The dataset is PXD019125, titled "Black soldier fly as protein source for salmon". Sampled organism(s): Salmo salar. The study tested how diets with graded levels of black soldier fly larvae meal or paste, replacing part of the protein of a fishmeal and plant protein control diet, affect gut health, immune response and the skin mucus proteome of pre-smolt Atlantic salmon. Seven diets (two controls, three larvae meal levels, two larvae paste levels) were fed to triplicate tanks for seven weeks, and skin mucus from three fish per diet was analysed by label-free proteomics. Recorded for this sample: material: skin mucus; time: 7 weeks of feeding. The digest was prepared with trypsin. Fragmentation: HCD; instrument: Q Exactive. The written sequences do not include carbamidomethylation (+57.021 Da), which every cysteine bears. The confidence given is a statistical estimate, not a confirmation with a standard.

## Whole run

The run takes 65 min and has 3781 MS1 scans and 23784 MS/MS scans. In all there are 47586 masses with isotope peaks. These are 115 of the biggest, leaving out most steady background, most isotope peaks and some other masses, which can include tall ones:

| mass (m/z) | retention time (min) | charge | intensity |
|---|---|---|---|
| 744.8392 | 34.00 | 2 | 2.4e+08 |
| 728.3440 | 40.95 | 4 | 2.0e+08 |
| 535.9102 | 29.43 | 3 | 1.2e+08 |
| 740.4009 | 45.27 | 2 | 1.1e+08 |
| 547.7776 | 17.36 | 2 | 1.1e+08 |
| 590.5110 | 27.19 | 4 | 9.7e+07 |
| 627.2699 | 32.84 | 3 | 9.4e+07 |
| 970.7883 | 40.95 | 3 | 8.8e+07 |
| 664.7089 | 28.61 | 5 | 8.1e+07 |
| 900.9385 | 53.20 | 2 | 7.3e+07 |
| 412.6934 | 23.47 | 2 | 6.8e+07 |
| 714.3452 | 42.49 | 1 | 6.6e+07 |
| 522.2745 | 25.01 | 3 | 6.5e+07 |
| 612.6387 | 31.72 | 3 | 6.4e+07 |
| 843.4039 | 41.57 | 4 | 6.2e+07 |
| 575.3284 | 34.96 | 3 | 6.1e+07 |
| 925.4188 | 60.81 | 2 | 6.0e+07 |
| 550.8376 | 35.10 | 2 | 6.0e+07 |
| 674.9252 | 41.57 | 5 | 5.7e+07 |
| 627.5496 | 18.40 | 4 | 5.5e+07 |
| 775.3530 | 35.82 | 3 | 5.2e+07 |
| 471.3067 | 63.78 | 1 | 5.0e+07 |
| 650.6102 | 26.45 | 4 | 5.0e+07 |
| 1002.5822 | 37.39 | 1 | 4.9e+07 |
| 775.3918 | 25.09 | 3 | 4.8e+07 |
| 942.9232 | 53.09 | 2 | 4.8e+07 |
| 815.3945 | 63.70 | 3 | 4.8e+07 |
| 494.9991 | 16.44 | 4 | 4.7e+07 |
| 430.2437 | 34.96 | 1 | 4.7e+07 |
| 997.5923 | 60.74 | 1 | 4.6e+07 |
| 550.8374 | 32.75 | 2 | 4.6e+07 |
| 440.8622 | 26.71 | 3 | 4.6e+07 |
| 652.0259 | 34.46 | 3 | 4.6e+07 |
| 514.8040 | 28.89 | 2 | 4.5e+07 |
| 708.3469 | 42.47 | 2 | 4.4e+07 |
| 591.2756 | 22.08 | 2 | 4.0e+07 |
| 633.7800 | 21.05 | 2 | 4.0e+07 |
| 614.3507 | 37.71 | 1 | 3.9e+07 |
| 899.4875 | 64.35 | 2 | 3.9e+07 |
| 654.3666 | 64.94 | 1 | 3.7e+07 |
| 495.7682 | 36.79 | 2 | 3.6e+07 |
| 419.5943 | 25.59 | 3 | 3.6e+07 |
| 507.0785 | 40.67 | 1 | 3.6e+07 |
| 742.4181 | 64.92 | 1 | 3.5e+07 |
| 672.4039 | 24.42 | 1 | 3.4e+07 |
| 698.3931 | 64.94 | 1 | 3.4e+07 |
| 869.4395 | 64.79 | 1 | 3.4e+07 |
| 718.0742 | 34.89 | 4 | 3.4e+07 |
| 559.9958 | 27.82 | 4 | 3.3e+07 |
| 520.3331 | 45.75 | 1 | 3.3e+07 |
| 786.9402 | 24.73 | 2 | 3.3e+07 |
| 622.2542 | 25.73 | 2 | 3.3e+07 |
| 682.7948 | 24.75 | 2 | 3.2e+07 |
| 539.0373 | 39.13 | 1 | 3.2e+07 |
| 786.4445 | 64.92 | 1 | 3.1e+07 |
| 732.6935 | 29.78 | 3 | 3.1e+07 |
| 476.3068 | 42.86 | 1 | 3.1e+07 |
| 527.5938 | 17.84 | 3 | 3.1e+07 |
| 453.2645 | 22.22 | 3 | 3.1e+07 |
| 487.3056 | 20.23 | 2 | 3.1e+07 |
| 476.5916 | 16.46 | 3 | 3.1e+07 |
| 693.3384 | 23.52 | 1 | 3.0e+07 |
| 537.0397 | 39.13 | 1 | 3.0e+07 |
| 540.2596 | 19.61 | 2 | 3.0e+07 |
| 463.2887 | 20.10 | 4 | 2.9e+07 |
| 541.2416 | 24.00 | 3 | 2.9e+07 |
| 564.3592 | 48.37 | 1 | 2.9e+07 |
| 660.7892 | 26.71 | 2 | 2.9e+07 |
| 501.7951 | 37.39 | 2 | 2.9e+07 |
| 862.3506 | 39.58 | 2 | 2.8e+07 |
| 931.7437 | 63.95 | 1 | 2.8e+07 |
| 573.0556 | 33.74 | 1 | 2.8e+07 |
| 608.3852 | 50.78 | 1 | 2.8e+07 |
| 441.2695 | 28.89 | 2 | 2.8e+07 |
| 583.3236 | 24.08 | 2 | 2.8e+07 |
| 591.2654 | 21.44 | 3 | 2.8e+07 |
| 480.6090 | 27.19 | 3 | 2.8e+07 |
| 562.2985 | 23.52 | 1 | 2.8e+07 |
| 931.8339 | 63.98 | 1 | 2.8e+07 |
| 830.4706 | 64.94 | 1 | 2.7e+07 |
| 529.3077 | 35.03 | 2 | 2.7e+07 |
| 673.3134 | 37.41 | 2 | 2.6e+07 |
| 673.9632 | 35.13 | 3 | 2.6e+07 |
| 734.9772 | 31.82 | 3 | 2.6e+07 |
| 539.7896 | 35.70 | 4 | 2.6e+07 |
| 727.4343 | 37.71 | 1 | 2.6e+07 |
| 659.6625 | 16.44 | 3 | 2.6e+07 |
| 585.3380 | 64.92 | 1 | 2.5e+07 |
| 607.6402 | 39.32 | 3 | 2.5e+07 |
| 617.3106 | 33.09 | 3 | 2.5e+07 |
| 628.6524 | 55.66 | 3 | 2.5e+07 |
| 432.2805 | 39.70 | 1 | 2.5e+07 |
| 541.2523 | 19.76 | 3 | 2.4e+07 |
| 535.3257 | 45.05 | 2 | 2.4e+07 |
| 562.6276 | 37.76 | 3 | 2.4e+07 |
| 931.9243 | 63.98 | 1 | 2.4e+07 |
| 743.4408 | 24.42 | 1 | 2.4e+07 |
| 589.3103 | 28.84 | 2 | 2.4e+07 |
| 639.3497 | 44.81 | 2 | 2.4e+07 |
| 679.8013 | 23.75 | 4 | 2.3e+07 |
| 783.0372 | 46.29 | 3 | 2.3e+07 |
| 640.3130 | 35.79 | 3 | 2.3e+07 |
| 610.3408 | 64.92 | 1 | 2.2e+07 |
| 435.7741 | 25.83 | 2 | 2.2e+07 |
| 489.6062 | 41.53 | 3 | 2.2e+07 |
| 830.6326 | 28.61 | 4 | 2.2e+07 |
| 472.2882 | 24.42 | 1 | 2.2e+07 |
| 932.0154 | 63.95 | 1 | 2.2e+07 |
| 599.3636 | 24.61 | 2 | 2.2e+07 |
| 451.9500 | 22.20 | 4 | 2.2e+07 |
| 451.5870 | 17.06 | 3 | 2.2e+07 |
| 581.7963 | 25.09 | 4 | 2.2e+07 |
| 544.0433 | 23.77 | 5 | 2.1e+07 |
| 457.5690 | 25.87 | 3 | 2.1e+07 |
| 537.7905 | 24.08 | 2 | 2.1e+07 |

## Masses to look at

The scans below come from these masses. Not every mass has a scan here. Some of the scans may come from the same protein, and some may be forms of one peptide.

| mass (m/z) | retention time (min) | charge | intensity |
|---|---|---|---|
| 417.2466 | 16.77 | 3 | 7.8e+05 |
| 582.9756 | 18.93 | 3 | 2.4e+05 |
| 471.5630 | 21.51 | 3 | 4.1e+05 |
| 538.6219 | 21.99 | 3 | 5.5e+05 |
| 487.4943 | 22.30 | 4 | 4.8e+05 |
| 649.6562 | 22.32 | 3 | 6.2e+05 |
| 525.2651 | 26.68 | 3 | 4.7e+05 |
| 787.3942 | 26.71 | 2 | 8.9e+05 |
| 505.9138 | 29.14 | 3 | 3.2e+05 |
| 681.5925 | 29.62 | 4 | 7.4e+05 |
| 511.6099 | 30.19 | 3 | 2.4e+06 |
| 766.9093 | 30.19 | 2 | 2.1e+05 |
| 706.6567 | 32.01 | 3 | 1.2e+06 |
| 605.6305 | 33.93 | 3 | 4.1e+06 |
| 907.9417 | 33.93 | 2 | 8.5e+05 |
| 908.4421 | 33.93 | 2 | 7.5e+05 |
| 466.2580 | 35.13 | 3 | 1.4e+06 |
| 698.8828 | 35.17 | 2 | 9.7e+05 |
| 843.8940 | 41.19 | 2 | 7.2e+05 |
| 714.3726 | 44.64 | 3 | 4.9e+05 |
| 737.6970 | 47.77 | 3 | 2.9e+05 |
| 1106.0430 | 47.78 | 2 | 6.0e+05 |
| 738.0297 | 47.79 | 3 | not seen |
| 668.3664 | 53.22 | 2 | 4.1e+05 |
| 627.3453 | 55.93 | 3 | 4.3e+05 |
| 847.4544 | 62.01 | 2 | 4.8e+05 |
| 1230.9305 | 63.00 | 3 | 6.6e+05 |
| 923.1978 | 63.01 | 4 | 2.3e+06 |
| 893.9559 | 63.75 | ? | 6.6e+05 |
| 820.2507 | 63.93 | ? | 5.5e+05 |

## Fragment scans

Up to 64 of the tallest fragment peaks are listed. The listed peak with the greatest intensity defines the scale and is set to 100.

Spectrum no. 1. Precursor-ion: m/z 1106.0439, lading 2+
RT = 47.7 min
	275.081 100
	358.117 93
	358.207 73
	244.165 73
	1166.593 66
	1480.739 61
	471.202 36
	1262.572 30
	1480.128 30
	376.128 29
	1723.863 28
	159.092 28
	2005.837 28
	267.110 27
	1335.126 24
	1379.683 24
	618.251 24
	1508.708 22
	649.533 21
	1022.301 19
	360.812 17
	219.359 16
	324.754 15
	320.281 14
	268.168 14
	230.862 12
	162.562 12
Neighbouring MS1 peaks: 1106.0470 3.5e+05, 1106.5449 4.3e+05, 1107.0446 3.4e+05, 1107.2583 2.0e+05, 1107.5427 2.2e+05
Match: NCTIELTNVTTGYCLINPK
Assignment confidence: 90%
Explained peaks: 275.081 -> b2, 358.117 -> b3-H2O, 358.207 -> y3, 244.165 -> y2, 1166.593 -> y10, 1480.739 -> y13, 471.202 -> b4-H2O, 376.128 -> b3, 1379.683 -> y12, 618.251 -> b5

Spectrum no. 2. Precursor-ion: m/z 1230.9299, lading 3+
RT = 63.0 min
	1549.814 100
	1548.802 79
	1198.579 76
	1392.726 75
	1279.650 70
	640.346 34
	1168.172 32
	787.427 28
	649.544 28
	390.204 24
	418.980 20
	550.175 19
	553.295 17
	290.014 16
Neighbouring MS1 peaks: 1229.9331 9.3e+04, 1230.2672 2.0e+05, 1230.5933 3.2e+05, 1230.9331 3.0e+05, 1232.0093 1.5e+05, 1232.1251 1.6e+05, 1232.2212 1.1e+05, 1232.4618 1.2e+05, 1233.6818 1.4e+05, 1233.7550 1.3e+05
Match: TPKTEVCSFIMDDDTATGAVGVLTYDLFHIQSR isolated at M+3
Assignment confidence: 60%
Could also be: other - 40%
Explained peaks: 1549.814 -> y13 M+1, 1548.802 -> y13, 1392.726 -> y11, 1279.650 -> y10, 640.346 -> y5, 787.427 -> y6, 390.204 -> y3

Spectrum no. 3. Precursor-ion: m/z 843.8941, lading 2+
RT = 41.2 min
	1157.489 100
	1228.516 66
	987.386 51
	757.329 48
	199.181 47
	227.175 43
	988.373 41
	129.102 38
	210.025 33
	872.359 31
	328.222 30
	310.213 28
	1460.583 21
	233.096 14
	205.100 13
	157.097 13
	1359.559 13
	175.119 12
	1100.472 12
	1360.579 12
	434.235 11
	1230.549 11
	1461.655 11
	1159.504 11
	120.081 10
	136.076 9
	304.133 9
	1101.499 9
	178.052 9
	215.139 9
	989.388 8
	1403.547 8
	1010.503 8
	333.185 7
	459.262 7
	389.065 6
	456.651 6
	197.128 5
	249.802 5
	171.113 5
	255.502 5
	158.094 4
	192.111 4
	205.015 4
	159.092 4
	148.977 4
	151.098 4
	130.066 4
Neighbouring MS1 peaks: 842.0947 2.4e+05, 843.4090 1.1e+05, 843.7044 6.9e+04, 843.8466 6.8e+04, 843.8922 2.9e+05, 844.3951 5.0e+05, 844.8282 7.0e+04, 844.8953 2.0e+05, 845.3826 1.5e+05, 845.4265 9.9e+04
Match: LLTMAGIDDCYTSAR
Assignment confidence: 99%
Explained peaks: 1157.489 -> y10, 1228.516 -> y11, 987.386 -> y8, 757.329 -> y6, 199.181 -> a2, 227.175 -> b2, 872.359 -> y7, 328.222 -> b3, 310.213 -> b3-H2O, 233.096 -> internal TM, 205.100 -> internal TM-CO, 1359.559 -> y12, 175.119 -> y1, 1100.472 -> y9, 434.235 -> y4, 136.076 -> imm(Y), 304.133 -> internal TMA, 215.139 -> internal LT, 333.185 -> y3, 459.262 -> b4, 197.128 -> internal LT-H2O, 171.113 -> internal GI, 158.094 -> y1-NH3

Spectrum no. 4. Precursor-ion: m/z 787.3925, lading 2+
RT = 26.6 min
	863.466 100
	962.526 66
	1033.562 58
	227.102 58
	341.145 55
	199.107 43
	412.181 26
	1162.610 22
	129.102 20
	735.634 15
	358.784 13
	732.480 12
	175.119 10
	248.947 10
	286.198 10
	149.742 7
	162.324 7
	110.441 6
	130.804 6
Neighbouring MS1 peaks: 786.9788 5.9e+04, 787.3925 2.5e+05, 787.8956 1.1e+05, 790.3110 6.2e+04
Match: PENAEAVSATLTTNR
Assignment confidence: 99%
Explained peaks: 863.466 -> y8, 962.526 -> y9, 1033.562 -> y10, 227.102 -> b2, 341.145 -> b3, 199.107 -> a2, 412.181 -> b4, 1162.610 -> y11, 175.119 -> y1

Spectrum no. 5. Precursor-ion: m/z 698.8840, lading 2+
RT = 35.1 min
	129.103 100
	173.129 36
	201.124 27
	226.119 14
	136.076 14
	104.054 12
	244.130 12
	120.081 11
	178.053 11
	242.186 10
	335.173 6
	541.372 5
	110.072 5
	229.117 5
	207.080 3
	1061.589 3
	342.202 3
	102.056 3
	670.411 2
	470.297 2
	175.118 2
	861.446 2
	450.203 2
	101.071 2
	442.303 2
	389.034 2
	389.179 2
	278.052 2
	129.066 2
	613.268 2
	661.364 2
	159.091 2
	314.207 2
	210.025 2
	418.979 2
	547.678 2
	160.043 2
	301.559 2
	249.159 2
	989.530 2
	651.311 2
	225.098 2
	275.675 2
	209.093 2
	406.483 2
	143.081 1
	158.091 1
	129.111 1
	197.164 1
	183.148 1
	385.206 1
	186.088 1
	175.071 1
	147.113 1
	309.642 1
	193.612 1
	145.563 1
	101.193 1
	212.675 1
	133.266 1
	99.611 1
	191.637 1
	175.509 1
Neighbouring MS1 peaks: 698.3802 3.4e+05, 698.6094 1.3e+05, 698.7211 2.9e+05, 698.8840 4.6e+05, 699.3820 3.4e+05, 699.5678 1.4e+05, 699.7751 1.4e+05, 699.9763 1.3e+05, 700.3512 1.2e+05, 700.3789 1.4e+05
Match: SIIKVELYDKMG isolated at M+1
Assignment confidence: 99%
Explained peaks: 173.129 -> a2, 201.124 -> b2, 136.076 -> imm(Y), 104.054 -> imm(M), 335.173 -> y3, 541.372 -> b5, 207.080 -> y2, 1061.589 -> b9, 342.202 -> internal VEL, 102.056 -> imm(E), 670.411 -> b6, 470.297 -> internal IKVE, 450.203 -> y4, 442.303 -> b4, 613.268 -> y5, 314.207 -> b3

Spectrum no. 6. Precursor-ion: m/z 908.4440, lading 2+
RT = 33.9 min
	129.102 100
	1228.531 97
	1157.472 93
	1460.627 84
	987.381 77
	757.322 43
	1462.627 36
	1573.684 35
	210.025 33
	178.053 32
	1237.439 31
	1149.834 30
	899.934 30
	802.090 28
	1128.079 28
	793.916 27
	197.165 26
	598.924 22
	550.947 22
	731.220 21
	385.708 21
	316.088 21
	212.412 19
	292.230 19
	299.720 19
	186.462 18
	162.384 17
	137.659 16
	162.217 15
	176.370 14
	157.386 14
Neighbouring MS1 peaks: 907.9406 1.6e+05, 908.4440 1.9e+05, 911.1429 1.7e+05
Match: KLLTMAGIDDCYTSAR isolated at M+1
Assignment confidence: 90%
Explained peaks: 1228.531 -> y11, 1157.472 -> y10, 1460.627 -> y13, 987.381 -> y8, 757.322 -> y6, 1573.684 -> y14

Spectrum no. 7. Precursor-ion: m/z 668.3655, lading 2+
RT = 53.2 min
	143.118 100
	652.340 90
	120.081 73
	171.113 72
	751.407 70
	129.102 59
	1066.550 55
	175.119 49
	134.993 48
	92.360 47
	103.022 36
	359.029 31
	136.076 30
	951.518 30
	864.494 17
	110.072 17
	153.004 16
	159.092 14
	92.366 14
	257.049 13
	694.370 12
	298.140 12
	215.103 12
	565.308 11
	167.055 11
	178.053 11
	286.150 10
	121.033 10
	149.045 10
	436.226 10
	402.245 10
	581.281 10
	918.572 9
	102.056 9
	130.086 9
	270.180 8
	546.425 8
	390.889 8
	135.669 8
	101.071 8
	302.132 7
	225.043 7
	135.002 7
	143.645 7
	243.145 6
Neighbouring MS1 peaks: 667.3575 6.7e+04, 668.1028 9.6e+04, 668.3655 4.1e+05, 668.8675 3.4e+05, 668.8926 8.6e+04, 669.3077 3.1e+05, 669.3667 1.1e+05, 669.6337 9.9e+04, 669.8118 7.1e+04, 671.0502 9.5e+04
Match: GLVDSLVSYVQR
Assignment confidence: 99%
Explained peaks: 143.118 -> a2, 652.340 -> y5, 171.113 -> b2, 751.407 -> y6, 1066.550 -> y9, 175.119 -> y1, 136.076 -> imm(Y), 951.518 -> y8, 864.494 -> y7, 215.103 -> internal VD, 565.308 -> y4, 286.150 -> y2-NH3, 402.245 -> y3, 270.180 -> b3, 101.071 -> imm(Q), 302.132 -> internal VDS

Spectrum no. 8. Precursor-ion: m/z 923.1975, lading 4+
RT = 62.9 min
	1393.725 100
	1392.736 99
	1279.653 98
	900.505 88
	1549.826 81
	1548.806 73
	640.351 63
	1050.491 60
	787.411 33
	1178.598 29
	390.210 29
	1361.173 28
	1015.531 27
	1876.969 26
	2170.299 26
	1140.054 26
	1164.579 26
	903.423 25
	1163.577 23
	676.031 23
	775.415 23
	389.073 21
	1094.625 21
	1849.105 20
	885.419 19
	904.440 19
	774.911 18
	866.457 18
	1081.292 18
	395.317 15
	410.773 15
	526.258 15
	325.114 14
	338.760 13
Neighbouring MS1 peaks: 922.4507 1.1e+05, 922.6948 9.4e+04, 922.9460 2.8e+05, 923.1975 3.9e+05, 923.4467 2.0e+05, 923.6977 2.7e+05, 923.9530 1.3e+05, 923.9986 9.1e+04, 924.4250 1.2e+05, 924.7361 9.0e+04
Match: TPKTEVCSFIMDDDTATGAVGVLTYDLFHIQSR isolated at M+2
Assignment confidence: 90%
Explained peaks: 1392.736 -> y11, 1279.653 -> y10, 900.505 -> y7, 1548.806 -> y13, 640.351 -> y5, 1050.491 -> b9, 787.411 -> y6, 1178.598 -> y9, 390.210 -> y3, 1015.531 -> y8, 1876.969 -> y17, 1140.054 -> y21++, 1164.579 -> b10 M+1, 903.423 -> b8, 1163.577 -> b10, 775.415 -> y13++ M+1, 885.419 -> b8-H2O, 774.911 -> y13++

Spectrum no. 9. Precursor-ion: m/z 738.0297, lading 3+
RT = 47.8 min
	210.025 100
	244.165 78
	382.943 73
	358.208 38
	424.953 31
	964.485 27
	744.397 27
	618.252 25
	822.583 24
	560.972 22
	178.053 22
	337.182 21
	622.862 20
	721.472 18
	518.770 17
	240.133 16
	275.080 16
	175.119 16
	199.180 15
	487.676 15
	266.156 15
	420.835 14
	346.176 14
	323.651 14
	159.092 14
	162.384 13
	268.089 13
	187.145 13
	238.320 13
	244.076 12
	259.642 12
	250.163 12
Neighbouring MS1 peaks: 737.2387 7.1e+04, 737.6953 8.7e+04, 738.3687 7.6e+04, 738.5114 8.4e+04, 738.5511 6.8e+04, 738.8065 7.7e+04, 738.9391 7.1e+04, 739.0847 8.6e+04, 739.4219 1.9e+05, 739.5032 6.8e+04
Match: NCTIELTNVTTGYCLINPK isolated at M+1
Assignment confidence: 85%
Could also be: other - 15%
Explained peaks: 244.165 -> y2, 358.208 -> y3, 964.485 -> y8, 744.397 -> y6, 618.252 -> b5, 275.080 -> b2

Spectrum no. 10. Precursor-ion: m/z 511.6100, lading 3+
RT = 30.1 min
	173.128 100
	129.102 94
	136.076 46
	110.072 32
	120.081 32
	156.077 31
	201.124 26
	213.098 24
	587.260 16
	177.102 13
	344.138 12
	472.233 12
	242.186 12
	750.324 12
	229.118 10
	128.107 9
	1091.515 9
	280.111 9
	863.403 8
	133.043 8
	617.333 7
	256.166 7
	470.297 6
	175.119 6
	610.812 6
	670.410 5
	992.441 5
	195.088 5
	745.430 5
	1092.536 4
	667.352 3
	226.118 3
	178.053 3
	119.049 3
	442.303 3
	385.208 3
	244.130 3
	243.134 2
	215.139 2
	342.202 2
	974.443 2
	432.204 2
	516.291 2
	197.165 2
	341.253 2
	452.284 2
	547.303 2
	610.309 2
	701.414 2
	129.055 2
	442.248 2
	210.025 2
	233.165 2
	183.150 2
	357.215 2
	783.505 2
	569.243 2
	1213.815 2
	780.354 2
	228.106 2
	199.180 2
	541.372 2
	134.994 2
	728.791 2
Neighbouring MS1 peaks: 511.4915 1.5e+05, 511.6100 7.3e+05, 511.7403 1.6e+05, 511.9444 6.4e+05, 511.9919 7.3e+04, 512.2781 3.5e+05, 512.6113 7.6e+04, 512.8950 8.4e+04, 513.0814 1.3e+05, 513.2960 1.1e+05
Match: SIIKVELYDKMGH
Assignment confidence: 99%
Explained peaks: 173.128 -> a2, 136.076 -> imm(Y), 110.072 -> imm(H), 156.077 -> y1, 201.124 -> b2, 213.098 -> y2, 587.260 -> y5, 344.138 -> y3, 472.233 -> y4, 242.186 -> internal IK, 750.324 -> y6, 229.118 -> internal VE, 1091.515 -> y9, 863.403 -> y7, 470.297 -> internal IKVE, 670.410 -> b6, 992.441 -> y8, 195.088 -> y2-H2O, 442.303 -> b4, 244.130 -> internal DK, 243.134 -> internal EL, 215.139 -> internal EL-CO, 342.202 -> internal VEL, 974.443 -> y8-H2O, 432.204 -> y7++, 341.253 -> internal IKV, 610.309 -> y10++, 357.215 -> internal KVE, 783.505 -> b7, 569.243 -> y5-H2O, 228.106 -> y4-NH3++, 541.372 -> b5

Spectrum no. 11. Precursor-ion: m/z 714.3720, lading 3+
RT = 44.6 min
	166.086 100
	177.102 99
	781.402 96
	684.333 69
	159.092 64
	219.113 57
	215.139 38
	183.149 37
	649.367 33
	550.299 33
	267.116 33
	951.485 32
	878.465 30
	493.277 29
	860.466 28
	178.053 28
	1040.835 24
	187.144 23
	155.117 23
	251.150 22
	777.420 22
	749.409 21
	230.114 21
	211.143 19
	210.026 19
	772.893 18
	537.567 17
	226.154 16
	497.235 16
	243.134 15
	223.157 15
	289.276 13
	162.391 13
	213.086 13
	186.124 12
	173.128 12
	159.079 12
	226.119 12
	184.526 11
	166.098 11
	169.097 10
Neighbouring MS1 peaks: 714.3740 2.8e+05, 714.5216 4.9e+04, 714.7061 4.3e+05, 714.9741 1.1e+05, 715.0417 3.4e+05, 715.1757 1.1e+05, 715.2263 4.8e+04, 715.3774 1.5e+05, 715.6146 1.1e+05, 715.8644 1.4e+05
Match: LELHGVQTPKTQNDPIGFF
Assignment confidence: 90%
Explained peaks: 166.086 -> y1, 781.402 -> b14++, 684.333 -> internal PKTQND, 215.139 -> a2, 649.367 -> b6, 550.299 -> b5, 878.465 -> b8, 493.277 -> b4, 860.466 -> b8-H2O, 777.420 -> b7, 772.893 -> b14-NH3++, 243.134 -> b2

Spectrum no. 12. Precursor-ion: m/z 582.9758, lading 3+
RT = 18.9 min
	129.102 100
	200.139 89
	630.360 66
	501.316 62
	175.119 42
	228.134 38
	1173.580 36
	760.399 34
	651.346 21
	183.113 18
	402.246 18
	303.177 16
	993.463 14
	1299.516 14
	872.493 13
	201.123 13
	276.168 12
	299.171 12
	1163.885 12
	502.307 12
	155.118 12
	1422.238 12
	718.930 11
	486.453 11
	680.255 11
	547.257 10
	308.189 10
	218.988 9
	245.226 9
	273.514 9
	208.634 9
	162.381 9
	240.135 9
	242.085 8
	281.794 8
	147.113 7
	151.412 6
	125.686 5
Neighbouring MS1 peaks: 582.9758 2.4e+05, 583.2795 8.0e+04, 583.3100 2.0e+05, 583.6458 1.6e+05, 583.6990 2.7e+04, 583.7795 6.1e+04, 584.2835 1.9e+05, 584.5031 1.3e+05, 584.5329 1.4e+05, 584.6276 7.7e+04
Match: NLAFKDADNKEVVQR
Assignment confidence: 99%
Explained peaks: 200.139 -> a2, 630.360 -> y5, 501.316 -> y4, 175.119 -> y1, 228.134 -> b2, 1173.580 -> y10, 760.399 -> b7, 651.346 -> y11++, 402.246 -> y3, 303.177 -> y2, 872.493 -> y7, 276.168 -> internal FK, 299.171 -> b3

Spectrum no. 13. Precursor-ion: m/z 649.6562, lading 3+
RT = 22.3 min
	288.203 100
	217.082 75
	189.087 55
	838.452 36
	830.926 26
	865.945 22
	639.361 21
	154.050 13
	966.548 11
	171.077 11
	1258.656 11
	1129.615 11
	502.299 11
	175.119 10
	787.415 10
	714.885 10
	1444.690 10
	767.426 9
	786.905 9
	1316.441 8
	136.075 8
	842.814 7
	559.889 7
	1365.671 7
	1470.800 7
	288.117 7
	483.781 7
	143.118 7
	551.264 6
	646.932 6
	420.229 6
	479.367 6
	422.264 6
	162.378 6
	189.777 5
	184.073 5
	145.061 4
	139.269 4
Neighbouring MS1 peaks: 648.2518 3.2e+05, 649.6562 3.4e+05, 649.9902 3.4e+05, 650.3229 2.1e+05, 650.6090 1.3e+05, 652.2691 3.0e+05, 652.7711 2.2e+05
Match: SEASGSGLEYKAQHVDLR
Assignment confidence: 99%
Explained peaks: 288.203 -> y2, 217.082 -> b2, 189.087 -> a2, 838.452 -> y7, 865.945 -> y16++, 639.361 -> y5, 966.548 -> y8, 1258.656 -> y10, 1129.615 -> y9, 502.299 -> y4, 175.119 -> y1, 714.885 -> y12++, 786.905 -> y14++, 136.075 -> imm(Y), 288.117 -> b3, 483.781 -> y8++, 145.061 -> internal SG

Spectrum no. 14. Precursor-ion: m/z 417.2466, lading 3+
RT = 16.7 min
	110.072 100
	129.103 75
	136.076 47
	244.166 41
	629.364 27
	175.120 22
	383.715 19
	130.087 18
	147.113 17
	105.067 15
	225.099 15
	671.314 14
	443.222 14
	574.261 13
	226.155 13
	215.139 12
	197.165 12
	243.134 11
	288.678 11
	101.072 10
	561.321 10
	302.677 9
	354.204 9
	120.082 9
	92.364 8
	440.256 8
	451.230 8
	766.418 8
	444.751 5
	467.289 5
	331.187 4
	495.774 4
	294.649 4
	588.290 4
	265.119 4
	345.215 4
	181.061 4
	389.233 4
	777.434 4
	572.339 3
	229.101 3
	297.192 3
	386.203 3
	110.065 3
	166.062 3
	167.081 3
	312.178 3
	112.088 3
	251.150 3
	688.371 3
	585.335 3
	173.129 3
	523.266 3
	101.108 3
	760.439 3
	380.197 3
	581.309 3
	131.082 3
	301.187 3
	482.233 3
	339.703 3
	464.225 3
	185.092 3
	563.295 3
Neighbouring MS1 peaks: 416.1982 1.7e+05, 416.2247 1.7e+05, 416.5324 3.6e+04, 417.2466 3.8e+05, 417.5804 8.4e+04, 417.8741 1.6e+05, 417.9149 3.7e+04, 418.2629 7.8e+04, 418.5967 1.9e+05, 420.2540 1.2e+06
Match: KLELHGVQTPK
Assignment confidence: 99%
Explained peaks: 110.072 -> imm(H), 129.103 -> y1-H2O, 244.166 -> y2, 629.364 -> y6, 383.715 -> y7++, 130.087 -> y1-NH3, 147.113 -> y1, 226.155 -> y2-H2O, 215.139 -> internal LE-CO, 243.134 -> internal LE, 101.072 -> imm(Q), 561.321 -> y10++, 302.677 -> b5-NH3++, 354.204 -> b3-NH3, 440.256 -> y8++, 766.418 -> y7, 444.751 -> b8-NH3++, 467.289 -> b4-NH3, 331.187 -> b6-NH3++, 495.774 -> y9-H2O++, 345.215 -> y3, 389.233 -> b7++, 572.339 -> y5, 386.203 -> internal GVQT, 251.150 -> internal LH, 101.108 -> a1, 760.439 -> b7-NH3, 339.703 -> b6++

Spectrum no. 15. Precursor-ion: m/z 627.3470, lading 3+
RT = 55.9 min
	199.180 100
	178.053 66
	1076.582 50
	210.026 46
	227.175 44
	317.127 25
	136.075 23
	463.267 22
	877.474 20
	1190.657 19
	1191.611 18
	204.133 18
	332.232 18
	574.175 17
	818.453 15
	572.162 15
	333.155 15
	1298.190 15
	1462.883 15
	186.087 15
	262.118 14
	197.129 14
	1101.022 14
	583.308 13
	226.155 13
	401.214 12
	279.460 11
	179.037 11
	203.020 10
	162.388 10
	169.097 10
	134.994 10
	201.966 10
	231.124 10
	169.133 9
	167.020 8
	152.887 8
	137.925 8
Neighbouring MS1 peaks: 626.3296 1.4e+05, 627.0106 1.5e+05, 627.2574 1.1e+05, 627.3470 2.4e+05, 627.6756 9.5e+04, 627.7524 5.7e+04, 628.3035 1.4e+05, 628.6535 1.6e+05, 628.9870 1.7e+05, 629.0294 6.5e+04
Match: ILMANFLAQTEALMKGK isolated at M+1
Assignment confidence: 90%
Explained peaks: 199.180 -> a2, 1076.582 -> y10, 227.175 -> b2, 317.127 -> internal MAN, 463.267 -> y4, 877.474 -> y8, 204.133 -> y2, 332.232 -> y3, 333.155 -> internal ANF

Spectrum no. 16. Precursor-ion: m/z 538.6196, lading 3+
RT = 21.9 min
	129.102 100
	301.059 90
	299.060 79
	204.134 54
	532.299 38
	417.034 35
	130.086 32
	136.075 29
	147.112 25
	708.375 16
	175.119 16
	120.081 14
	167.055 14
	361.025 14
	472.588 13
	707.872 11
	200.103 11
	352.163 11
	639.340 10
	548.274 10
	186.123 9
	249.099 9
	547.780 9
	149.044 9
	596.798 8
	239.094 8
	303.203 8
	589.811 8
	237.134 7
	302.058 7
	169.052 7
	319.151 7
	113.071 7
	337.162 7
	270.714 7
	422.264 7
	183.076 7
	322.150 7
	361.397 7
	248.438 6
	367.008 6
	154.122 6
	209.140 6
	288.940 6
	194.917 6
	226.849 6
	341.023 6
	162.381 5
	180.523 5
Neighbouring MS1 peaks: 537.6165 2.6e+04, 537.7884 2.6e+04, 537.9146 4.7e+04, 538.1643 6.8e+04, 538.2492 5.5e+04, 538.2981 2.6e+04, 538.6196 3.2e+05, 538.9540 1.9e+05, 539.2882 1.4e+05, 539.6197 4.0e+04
Match: AQHVDLRATMSTVGK
Assignment confidence: 99%
Explained peaks: 129.102 -> y1-H2O, 204.134 -> y2, 532.299 -> y10++, 130.086 -> y1-NH3, 147.112 -> y1, 708.375 -> y13++ M+1, 707.872 -> y13++, 200.103 -> b2, 352.163 -> internal HVD, 639.340 -> y12++, 186.123 -> y2-H2O, 596.798 -> b11-H2O++, 303.203 -> y3, 589.811 -> y11++, 319.151 -> b3-H2O, 337.162 -> b3, 183.076 -> b2-NH3

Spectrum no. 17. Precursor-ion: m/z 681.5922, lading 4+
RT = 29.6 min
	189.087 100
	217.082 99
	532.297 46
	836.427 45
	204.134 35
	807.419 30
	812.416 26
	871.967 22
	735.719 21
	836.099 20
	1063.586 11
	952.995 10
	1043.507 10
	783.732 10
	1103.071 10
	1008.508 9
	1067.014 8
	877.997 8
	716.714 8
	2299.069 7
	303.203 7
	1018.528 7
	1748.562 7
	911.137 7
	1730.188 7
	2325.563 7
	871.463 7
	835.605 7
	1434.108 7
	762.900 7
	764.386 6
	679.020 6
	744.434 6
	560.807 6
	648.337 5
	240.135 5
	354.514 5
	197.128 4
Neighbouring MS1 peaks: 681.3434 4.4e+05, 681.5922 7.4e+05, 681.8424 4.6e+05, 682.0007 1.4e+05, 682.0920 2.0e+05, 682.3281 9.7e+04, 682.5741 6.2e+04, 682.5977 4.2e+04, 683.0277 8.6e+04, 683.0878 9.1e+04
Match: SEASGSGLEYKAQHVDLRATMSTVGK isolated at M+1
Assignment confidence: 90%
Explained peaks: 189.087 -> a2, 217.082 -> b2, 532.297 -> y10++, 836.427 -> y24+++ M+1, 204.134 -> y2, 807.419 -> y15++, 812.416 -> y23+++, 871.967 -> y16++ M+1, 836.099 -> y24+++, 1063.586 -> y10, 952.995 -> y17++, 1008.508 -> y18-H2O++, 303.203 -> y3, 871.463 -> y16++, 762.900 -> y14-H2O++, 764.386 -> y21+++

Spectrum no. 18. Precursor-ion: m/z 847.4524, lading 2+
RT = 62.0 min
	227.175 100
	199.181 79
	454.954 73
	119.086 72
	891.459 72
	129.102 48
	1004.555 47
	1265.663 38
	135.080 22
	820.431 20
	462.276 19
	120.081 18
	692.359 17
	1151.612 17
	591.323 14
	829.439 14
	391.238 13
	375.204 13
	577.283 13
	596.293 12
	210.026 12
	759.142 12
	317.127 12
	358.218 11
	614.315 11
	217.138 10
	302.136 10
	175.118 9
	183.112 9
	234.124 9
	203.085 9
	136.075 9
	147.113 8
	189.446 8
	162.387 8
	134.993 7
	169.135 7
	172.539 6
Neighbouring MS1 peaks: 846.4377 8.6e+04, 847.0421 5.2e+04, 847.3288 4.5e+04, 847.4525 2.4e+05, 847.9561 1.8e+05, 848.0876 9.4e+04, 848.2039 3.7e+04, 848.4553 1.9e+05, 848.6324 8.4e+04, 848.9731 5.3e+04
Match: ILMANFLAQTEALMK
Assignment confidence: 99%
Explained peaks: 227.175 -> b2, 199.181 -> a2, 891.459 -> y8, 129.102 -> y1-H2O, 1004.555 -> y9, 1265.663 -> y11, 820.431 -> y7, 462.276 -> y4, 120.081 -> imm(F), 692.359 -> y6, 1151.612 -> y10, 591.323 -> y5, 391.238 -> y3, 375.204 -> internal NFL, 317.127 -> internal MAN, 358.218 -> b3, 302.136 -> internal TEA, 203.085 -> internal MA, 147.113 -> y1

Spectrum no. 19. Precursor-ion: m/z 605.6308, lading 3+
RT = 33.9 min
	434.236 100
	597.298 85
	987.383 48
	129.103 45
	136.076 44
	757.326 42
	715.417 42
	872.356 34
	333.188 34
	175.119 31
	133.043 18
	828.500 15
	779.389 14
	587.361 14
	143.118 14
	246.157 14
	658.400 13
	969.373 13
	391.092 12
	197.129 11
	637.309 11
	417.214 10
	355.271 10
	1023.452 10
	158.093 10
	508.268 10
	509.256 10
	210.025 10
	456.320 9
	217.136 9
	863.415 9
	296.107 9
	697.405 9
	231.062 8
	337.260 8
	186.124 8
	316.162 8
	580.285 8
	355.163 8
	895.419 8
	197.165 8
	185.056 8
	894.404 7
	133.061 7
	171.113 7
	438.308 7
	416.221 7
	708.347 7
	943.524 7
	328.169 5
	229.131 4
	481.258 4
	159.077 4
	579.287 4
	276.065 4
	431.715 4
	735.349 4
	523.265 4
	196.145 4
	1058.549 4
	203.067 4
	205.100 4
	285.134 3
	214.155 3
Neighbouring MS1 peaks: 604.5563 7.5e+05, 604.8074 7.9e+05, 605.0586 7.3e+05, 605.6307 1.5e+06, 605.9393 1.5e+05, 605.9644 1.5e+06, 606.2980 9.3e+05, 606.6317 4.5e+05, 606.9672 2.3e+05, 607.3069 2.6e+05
Against scan 3, the neutral mass is about 128.10 Da heavier. Shared peaks include that scan's y1, y3, y4, y6, y7 and y8. Shifted by that mass: scan 3's b2 to 355.271 (b3 here), b3 to 456.320 (b4 here), b4 to 587.361 (b5 here).
Match: KLLTMAGIDDCYTSAR
Assignment confidence: 99%
Explained peaks: 434.236 -> y4, 597.298 -> y5, 987.383 -> y8, 136.076 -> imm(Y), 757.326 -> y6, 715.417 -> b7, 872.356 -> y7, 333.188 -> y3, 175.119 -> y1, 133.043 -> imm(C(cam)), 828.500 -> b8, 587.361 -> b5, 143.118 -> internal GI-CO, 246.157 -> y2, 658.400 -> b6, 969.373 -> y8-H2O, 391.092 -> internal DDC, 417.214 -> y4-NH3, 355.271 -> b3, 158.093 -> y1-NH3, 456.320 -> b4, 697.405 -> b7-H2O, 231.062 -> internal DD, 337.260 -> b3-H2O, 316.162 -> y3-NH3, 171.113 -> internal GI, 438.308 -> b4-H2O, 416.221 -> y4-H2O, 943.524 -> b9, 229.131 -> y2-NH3, 159.077 -> internal SA, 579.287 -> y5-H2O, 276.065 -> internal DC, 1058.549 -> b10, 203.067 -> internal DD-CO
Apparently also in the isolation window: QLFHPEQLITGKEDAANNYAR/4 at m/z 604.56, with 523.265 -> y4, 637.309 -> y5, 708.347 -> y6, 894.404 -> y8, 1023.452 -> y9

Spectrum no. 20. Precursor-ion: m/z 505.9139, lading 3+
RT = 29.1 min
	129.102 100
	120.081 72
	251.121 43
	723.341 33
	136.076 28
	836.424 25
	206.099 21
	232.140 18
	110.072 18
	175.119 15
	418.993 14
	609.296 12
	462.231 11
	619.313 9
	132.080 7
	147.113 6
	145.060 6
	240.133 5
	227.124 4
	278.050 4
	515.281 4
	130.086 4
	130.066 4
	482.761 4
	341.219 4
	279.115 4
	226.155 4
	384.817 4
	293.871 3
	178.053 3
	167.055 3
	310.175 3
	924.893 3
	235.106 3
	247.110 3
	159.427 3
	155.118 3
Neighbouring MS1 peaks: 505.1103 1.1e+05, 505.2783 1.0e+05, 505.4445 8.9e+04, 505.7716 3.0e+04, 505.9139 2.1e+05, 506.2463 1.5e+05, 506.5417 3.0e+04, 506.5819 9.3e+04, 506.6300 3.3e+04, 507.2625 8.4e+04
Match: MFSGEKINFTEGR
Assignment confidence: 99%
Explained peaks: 120.081 -> imm(F), 251.121 -> a2, 723.341 -> y6, 836.424 -> y7, 232.140 -> y2, 175.119 -> y1, 609.296 -> y5, 462.231 -> y4, 619.313 -> y11++, 145.060 -> internal SG, 482.761 -> y8++, 279.115 -> b2, 235.106 -> internal FS

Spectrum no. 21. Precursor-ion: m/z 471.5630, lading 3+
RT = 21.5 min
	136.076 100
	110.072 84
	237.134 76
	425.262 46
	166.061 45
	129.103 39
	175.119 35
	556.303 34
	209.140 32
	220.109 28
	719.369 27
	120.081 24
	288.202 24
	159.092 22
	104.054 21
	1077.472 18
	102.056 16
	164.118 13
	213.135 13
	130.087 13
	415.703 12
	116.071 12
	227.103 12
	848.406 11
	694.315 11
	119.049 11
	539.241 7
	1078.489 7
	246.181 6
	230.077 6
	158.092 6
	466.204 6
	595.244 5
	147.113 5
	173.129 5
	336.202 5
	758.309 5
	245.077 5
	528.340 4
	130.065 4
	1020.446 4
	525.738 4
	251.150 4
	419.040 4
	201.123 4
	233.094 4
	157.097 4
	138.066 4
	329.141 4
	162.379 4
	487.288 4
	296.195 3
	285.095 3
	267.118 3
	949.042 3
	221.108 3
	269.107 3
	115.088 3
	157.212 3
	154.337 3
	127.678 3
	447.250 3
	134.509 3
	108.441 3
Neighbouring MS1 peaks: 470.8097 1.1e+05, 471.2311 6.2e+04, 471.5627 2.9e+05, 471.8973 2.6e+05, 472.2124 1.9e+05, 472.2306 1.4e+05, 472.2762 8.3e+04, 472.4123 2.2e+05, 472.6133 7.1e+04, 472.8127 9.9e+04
Match: VHVGGDEYMHLR
Assignment confidence: 99%
Explained peaks: 136.076 -> imm(Y), 110.072 -> imm(H), 237.134 -> b2, 425.262 -> y3, 129.103 -> internal VG-CO, 175.119 -> y1, 556.303 -> y4, 209.140 -> a2, 719.369 -> y5, 288.202 -> y2, 104.054 -> imm(M), 1077.472 -> y9, 102.056 -> imm(E), 213.135 -> y3++, 415.703 -> y6-H2O++, 848.406 -> y6, 694.315 -> b7, 539.241 -> y9++, 230.077 -> internal GGD, 158.092 -> y1-NH3, 336.202 -> b3, 245.077 -> internal DE, 1020.446 -> y8, 251.150 -> internal HL, 157.097 -> internal VG, 269.107 -> internal MH

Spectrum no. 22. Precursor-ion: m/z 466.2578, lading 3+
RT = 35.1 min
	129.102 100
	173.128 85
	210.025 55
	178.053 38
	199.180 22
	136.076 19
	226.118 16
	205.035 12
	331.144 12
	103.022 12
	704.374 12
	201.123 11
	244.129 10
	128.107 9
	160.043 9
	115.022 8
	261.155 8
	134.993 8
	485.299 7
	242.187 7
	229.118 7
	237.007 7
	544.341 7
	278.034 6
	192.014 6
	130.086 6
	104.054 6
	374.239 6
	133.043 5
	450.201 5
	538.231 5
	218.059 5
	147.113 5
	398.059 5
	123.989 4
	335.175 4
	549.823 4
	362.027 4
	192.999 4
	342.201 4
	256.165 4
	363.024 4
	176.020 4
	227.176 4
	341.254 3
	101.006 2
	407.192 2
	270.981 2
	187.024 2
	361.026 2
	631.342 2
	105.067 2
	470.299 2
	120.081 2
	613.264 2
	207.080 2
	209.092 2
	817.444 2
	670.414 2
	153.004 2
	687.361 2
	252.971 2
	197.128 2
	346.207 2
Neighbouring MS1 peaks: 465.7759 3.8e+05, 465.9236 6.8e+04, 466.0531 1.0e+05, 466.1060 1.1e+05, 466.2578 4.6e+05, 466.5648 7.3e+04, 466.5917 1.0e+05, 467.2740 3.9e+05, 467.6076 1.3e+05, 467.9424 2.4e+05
Match: SIIKVELYDKMG isolated at M+1
Assignment confidence: 80%
Could also be: other - 20%
Explained peaks: 173.128 -> a2, 136.076 -> imm(Y), 201.123 -> b2, 104.054 -> imm(M), 450.201 -> y4, 538.231 -> internal YDKM, 335.175 -> y3, 342.201 -> internal VEL, 341.254 -> internal IKV, 407.192 -> internal YDK, 470.299 -> internal IKVE, 613.264 -> y5, 207.080 -> y2, 670.414 -> b6

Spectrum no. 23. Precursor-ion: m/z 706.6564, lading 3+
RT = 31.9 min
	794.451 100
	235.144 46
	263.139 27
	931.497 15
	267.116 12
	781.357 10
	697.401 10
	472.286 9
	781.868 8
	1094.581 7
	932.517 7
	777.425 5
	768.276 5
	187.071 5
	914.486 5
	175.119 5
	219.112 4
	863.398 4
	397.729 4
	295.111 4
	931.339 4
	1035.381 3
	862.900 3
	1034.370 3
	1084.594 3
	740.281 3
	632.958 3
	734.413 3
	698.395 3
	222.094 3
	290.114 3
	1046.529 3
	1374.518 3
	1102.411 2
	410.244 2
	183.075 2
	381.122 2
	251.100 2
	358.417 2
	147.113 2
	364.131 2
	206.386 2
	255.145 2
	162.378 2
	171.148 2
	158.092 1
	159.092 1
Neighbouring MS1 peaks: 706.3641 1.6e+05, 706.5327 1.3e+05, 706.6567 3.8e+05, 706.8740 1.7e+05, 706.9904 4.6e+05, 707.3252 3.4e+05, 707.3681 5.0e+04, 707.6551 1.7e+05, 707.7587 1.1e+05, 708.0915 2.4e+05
Match: VYMYSGYCYHPPQPTVR
Assignment confidence: 99%
Explained peaks: 794.451 -> y7, 235.144 -> a2, 263.139 -> b2, 931.497 -> y8, 267.116 -> internal YM-CO, 781.357 -> y13++, 697.401 -> y6, 472.286 -> y4, 1094.581 -> y9, 777.425 -> y7-NH3, 914.486 -> y8-NH3, 175.119 -> y1, 863.398 -> y14++ M+1, 397.729 -> y7++, 295.111 -> internal YM, 862.900 -> y14++, 381.122 -> internal GYC, 158.092 -> y1-NH3

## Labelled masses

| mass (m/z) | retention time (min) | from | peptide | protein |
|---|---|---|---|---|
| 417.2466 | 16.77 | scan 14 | KLELHGVQTPK | CYTB |
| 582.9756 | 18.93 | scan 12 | NLAFKDADNKEVVQR | Plakophilin-1 (A0A1S3P1Z3) |
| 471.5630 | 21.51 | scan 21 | VHVGGDEYMHLR | CYTB |
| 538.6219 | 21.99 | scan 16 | AQHVDLRATMSTVGK | Bryoporin isoform X1 (A0A1S3S5K1) |
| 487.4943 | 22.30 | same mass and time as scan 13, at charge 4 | SEASGSGLEYKAQHVDLR | Bryoporin isoform X1 (A0A1S3S5K1) |
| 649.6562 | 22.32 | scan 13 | SEASGSGLEYKAQHVDLR | Bryoporin isoform X1 (A0A1S3S5K1) |
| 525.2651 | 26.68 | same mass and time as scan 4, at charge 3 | PENAEAVSATLTTNR | Bryoporin isoform X1 (A0A1S3S5K1) |
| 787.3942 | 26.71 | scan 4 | PENAEAVSATLTTNR | Bryoporin isoform X1 (A0A1S3S5K1) |
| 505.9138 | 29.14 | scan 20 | MFSGEKINFTEGR | G6PI |
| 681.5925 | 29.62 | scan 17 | SEASGSGLEYKAQHVDLRATMSTVGK isolated at M+1 | Bryoporin isoform X1 (A0A1S3S5K1) |
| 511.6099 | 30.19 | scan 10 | SIIKVELYDKMGH | Bryoporin isoform X1 (A0A1S3S5K1) |
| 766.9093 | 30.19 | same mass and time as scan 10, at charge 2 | SIIKVELYDKMGH | Bryoporin isoform X1 (A0A1S3S5K1) |
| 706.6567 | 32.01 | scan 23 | VYMYSGYCYHPPQPTVR | Bryoporin isoform X1 (A0A1S3S5K1) |
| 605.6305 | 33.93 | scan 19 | KLLTMAGIDDCYTSAR | rps2 |
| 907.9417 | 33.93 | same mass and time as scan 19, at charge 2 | KLLTMAGIDDCYTSAR | rps2 |
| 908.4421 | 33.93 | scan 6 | KLLTMAGIDDCYTSAR isolated at M+1 | rps2 |
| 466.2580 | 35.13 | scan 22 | SIIKVELYDKMG isolated at M+1 (uncertain) | Bryoporin isoform X1 (A0A1S3S5K1), if the peptide is right |
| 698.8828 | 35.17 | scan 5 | SIIKVELYDKMG isolated at M+1 | Bryoporin isoform X1 (A0A1S3S5K1) |
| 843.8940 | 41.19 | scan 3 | LLTMAGIDDCYTSAR | rps2 |
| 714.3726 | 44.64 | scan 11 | LELHGVQTPKTQNDPIGFF | CYTB |
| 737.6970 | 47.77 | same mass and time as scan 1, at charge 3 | NCTIELTNVTTGYCLINPK | Bryoporin isoform X1 (A0A1S3S5K1) |
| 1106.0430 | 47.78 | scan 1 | NCTIELTNVTTGYCLINPK | Bryoporin isoform X1 (A0A1S3S5K1) |
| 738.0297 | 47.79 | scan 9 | NCTIELTNVTTGYCLINPK isolated at M+1 | Bryoporin isoform X1 (A0A1S3S5K1) |
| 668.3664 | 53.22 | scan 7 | GLVDSLVSYVQR | Plakophilin-1 (A0A1S3P1Z3) |
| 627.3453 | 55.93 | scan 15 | ILMANFLAQTEALMKGK isolated at M+1 | G6PI |
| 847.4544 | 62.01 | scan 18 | ILMANFLAQTEALMK | G6PI |
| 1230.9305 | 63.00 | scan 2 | TPKTEVCSFIMDDDTATGAVGVLTYDLFHIQSR isolated at M+3 (uncertain) | Bryoporin isoform X1 (A0A1S3S5K1), if the peptide is right |
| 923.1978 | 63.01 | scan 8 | TPKTEVCSFIMDDDTATGAVGVLTYDLFHIQSR isolated at M+2 | Bryoporin isoform X1 (A0A1S3S5K1) |
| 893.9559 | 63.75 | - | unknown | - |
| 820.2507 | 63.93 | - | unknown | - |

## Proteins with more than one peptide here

- Scans 1, 4, 5, 8, 9, 10, 13, 16, 17 and 23: 9 peptides of Bryoporin isoform X1 (LOC106607309, A0A1S3S5K1). These scans cover residues 62-145 and 199-237 of its 237 residues. Scans 2 and 22 may belong here too.
- Scans 3, 6 and 19: 2 peptides of Small ribosomal subunit protein uS5 (rps2, B5DGA8). These scans cover residues 201-216 of its 282 residues.
- Scans 7 and 12: 2 peptides of Plakophilin-1 (LOC106582715, A0A1S3P1Z3). These scans cover residues 336-350 and 446-457 of its 750 residues.
- Scans 11, 14 and 21: 3 peptides of Cystatin-B (CYTB, B5X912). These scans cover residues 58-69 and 80-99 of its 99 residues.
- Scans 15, 18 and 20: 3 peptides of Glucose-6-phosphate isomerase (G6PI, C0H9M4). These scans cover residues 83-95 and 423-439 of its 553 residues.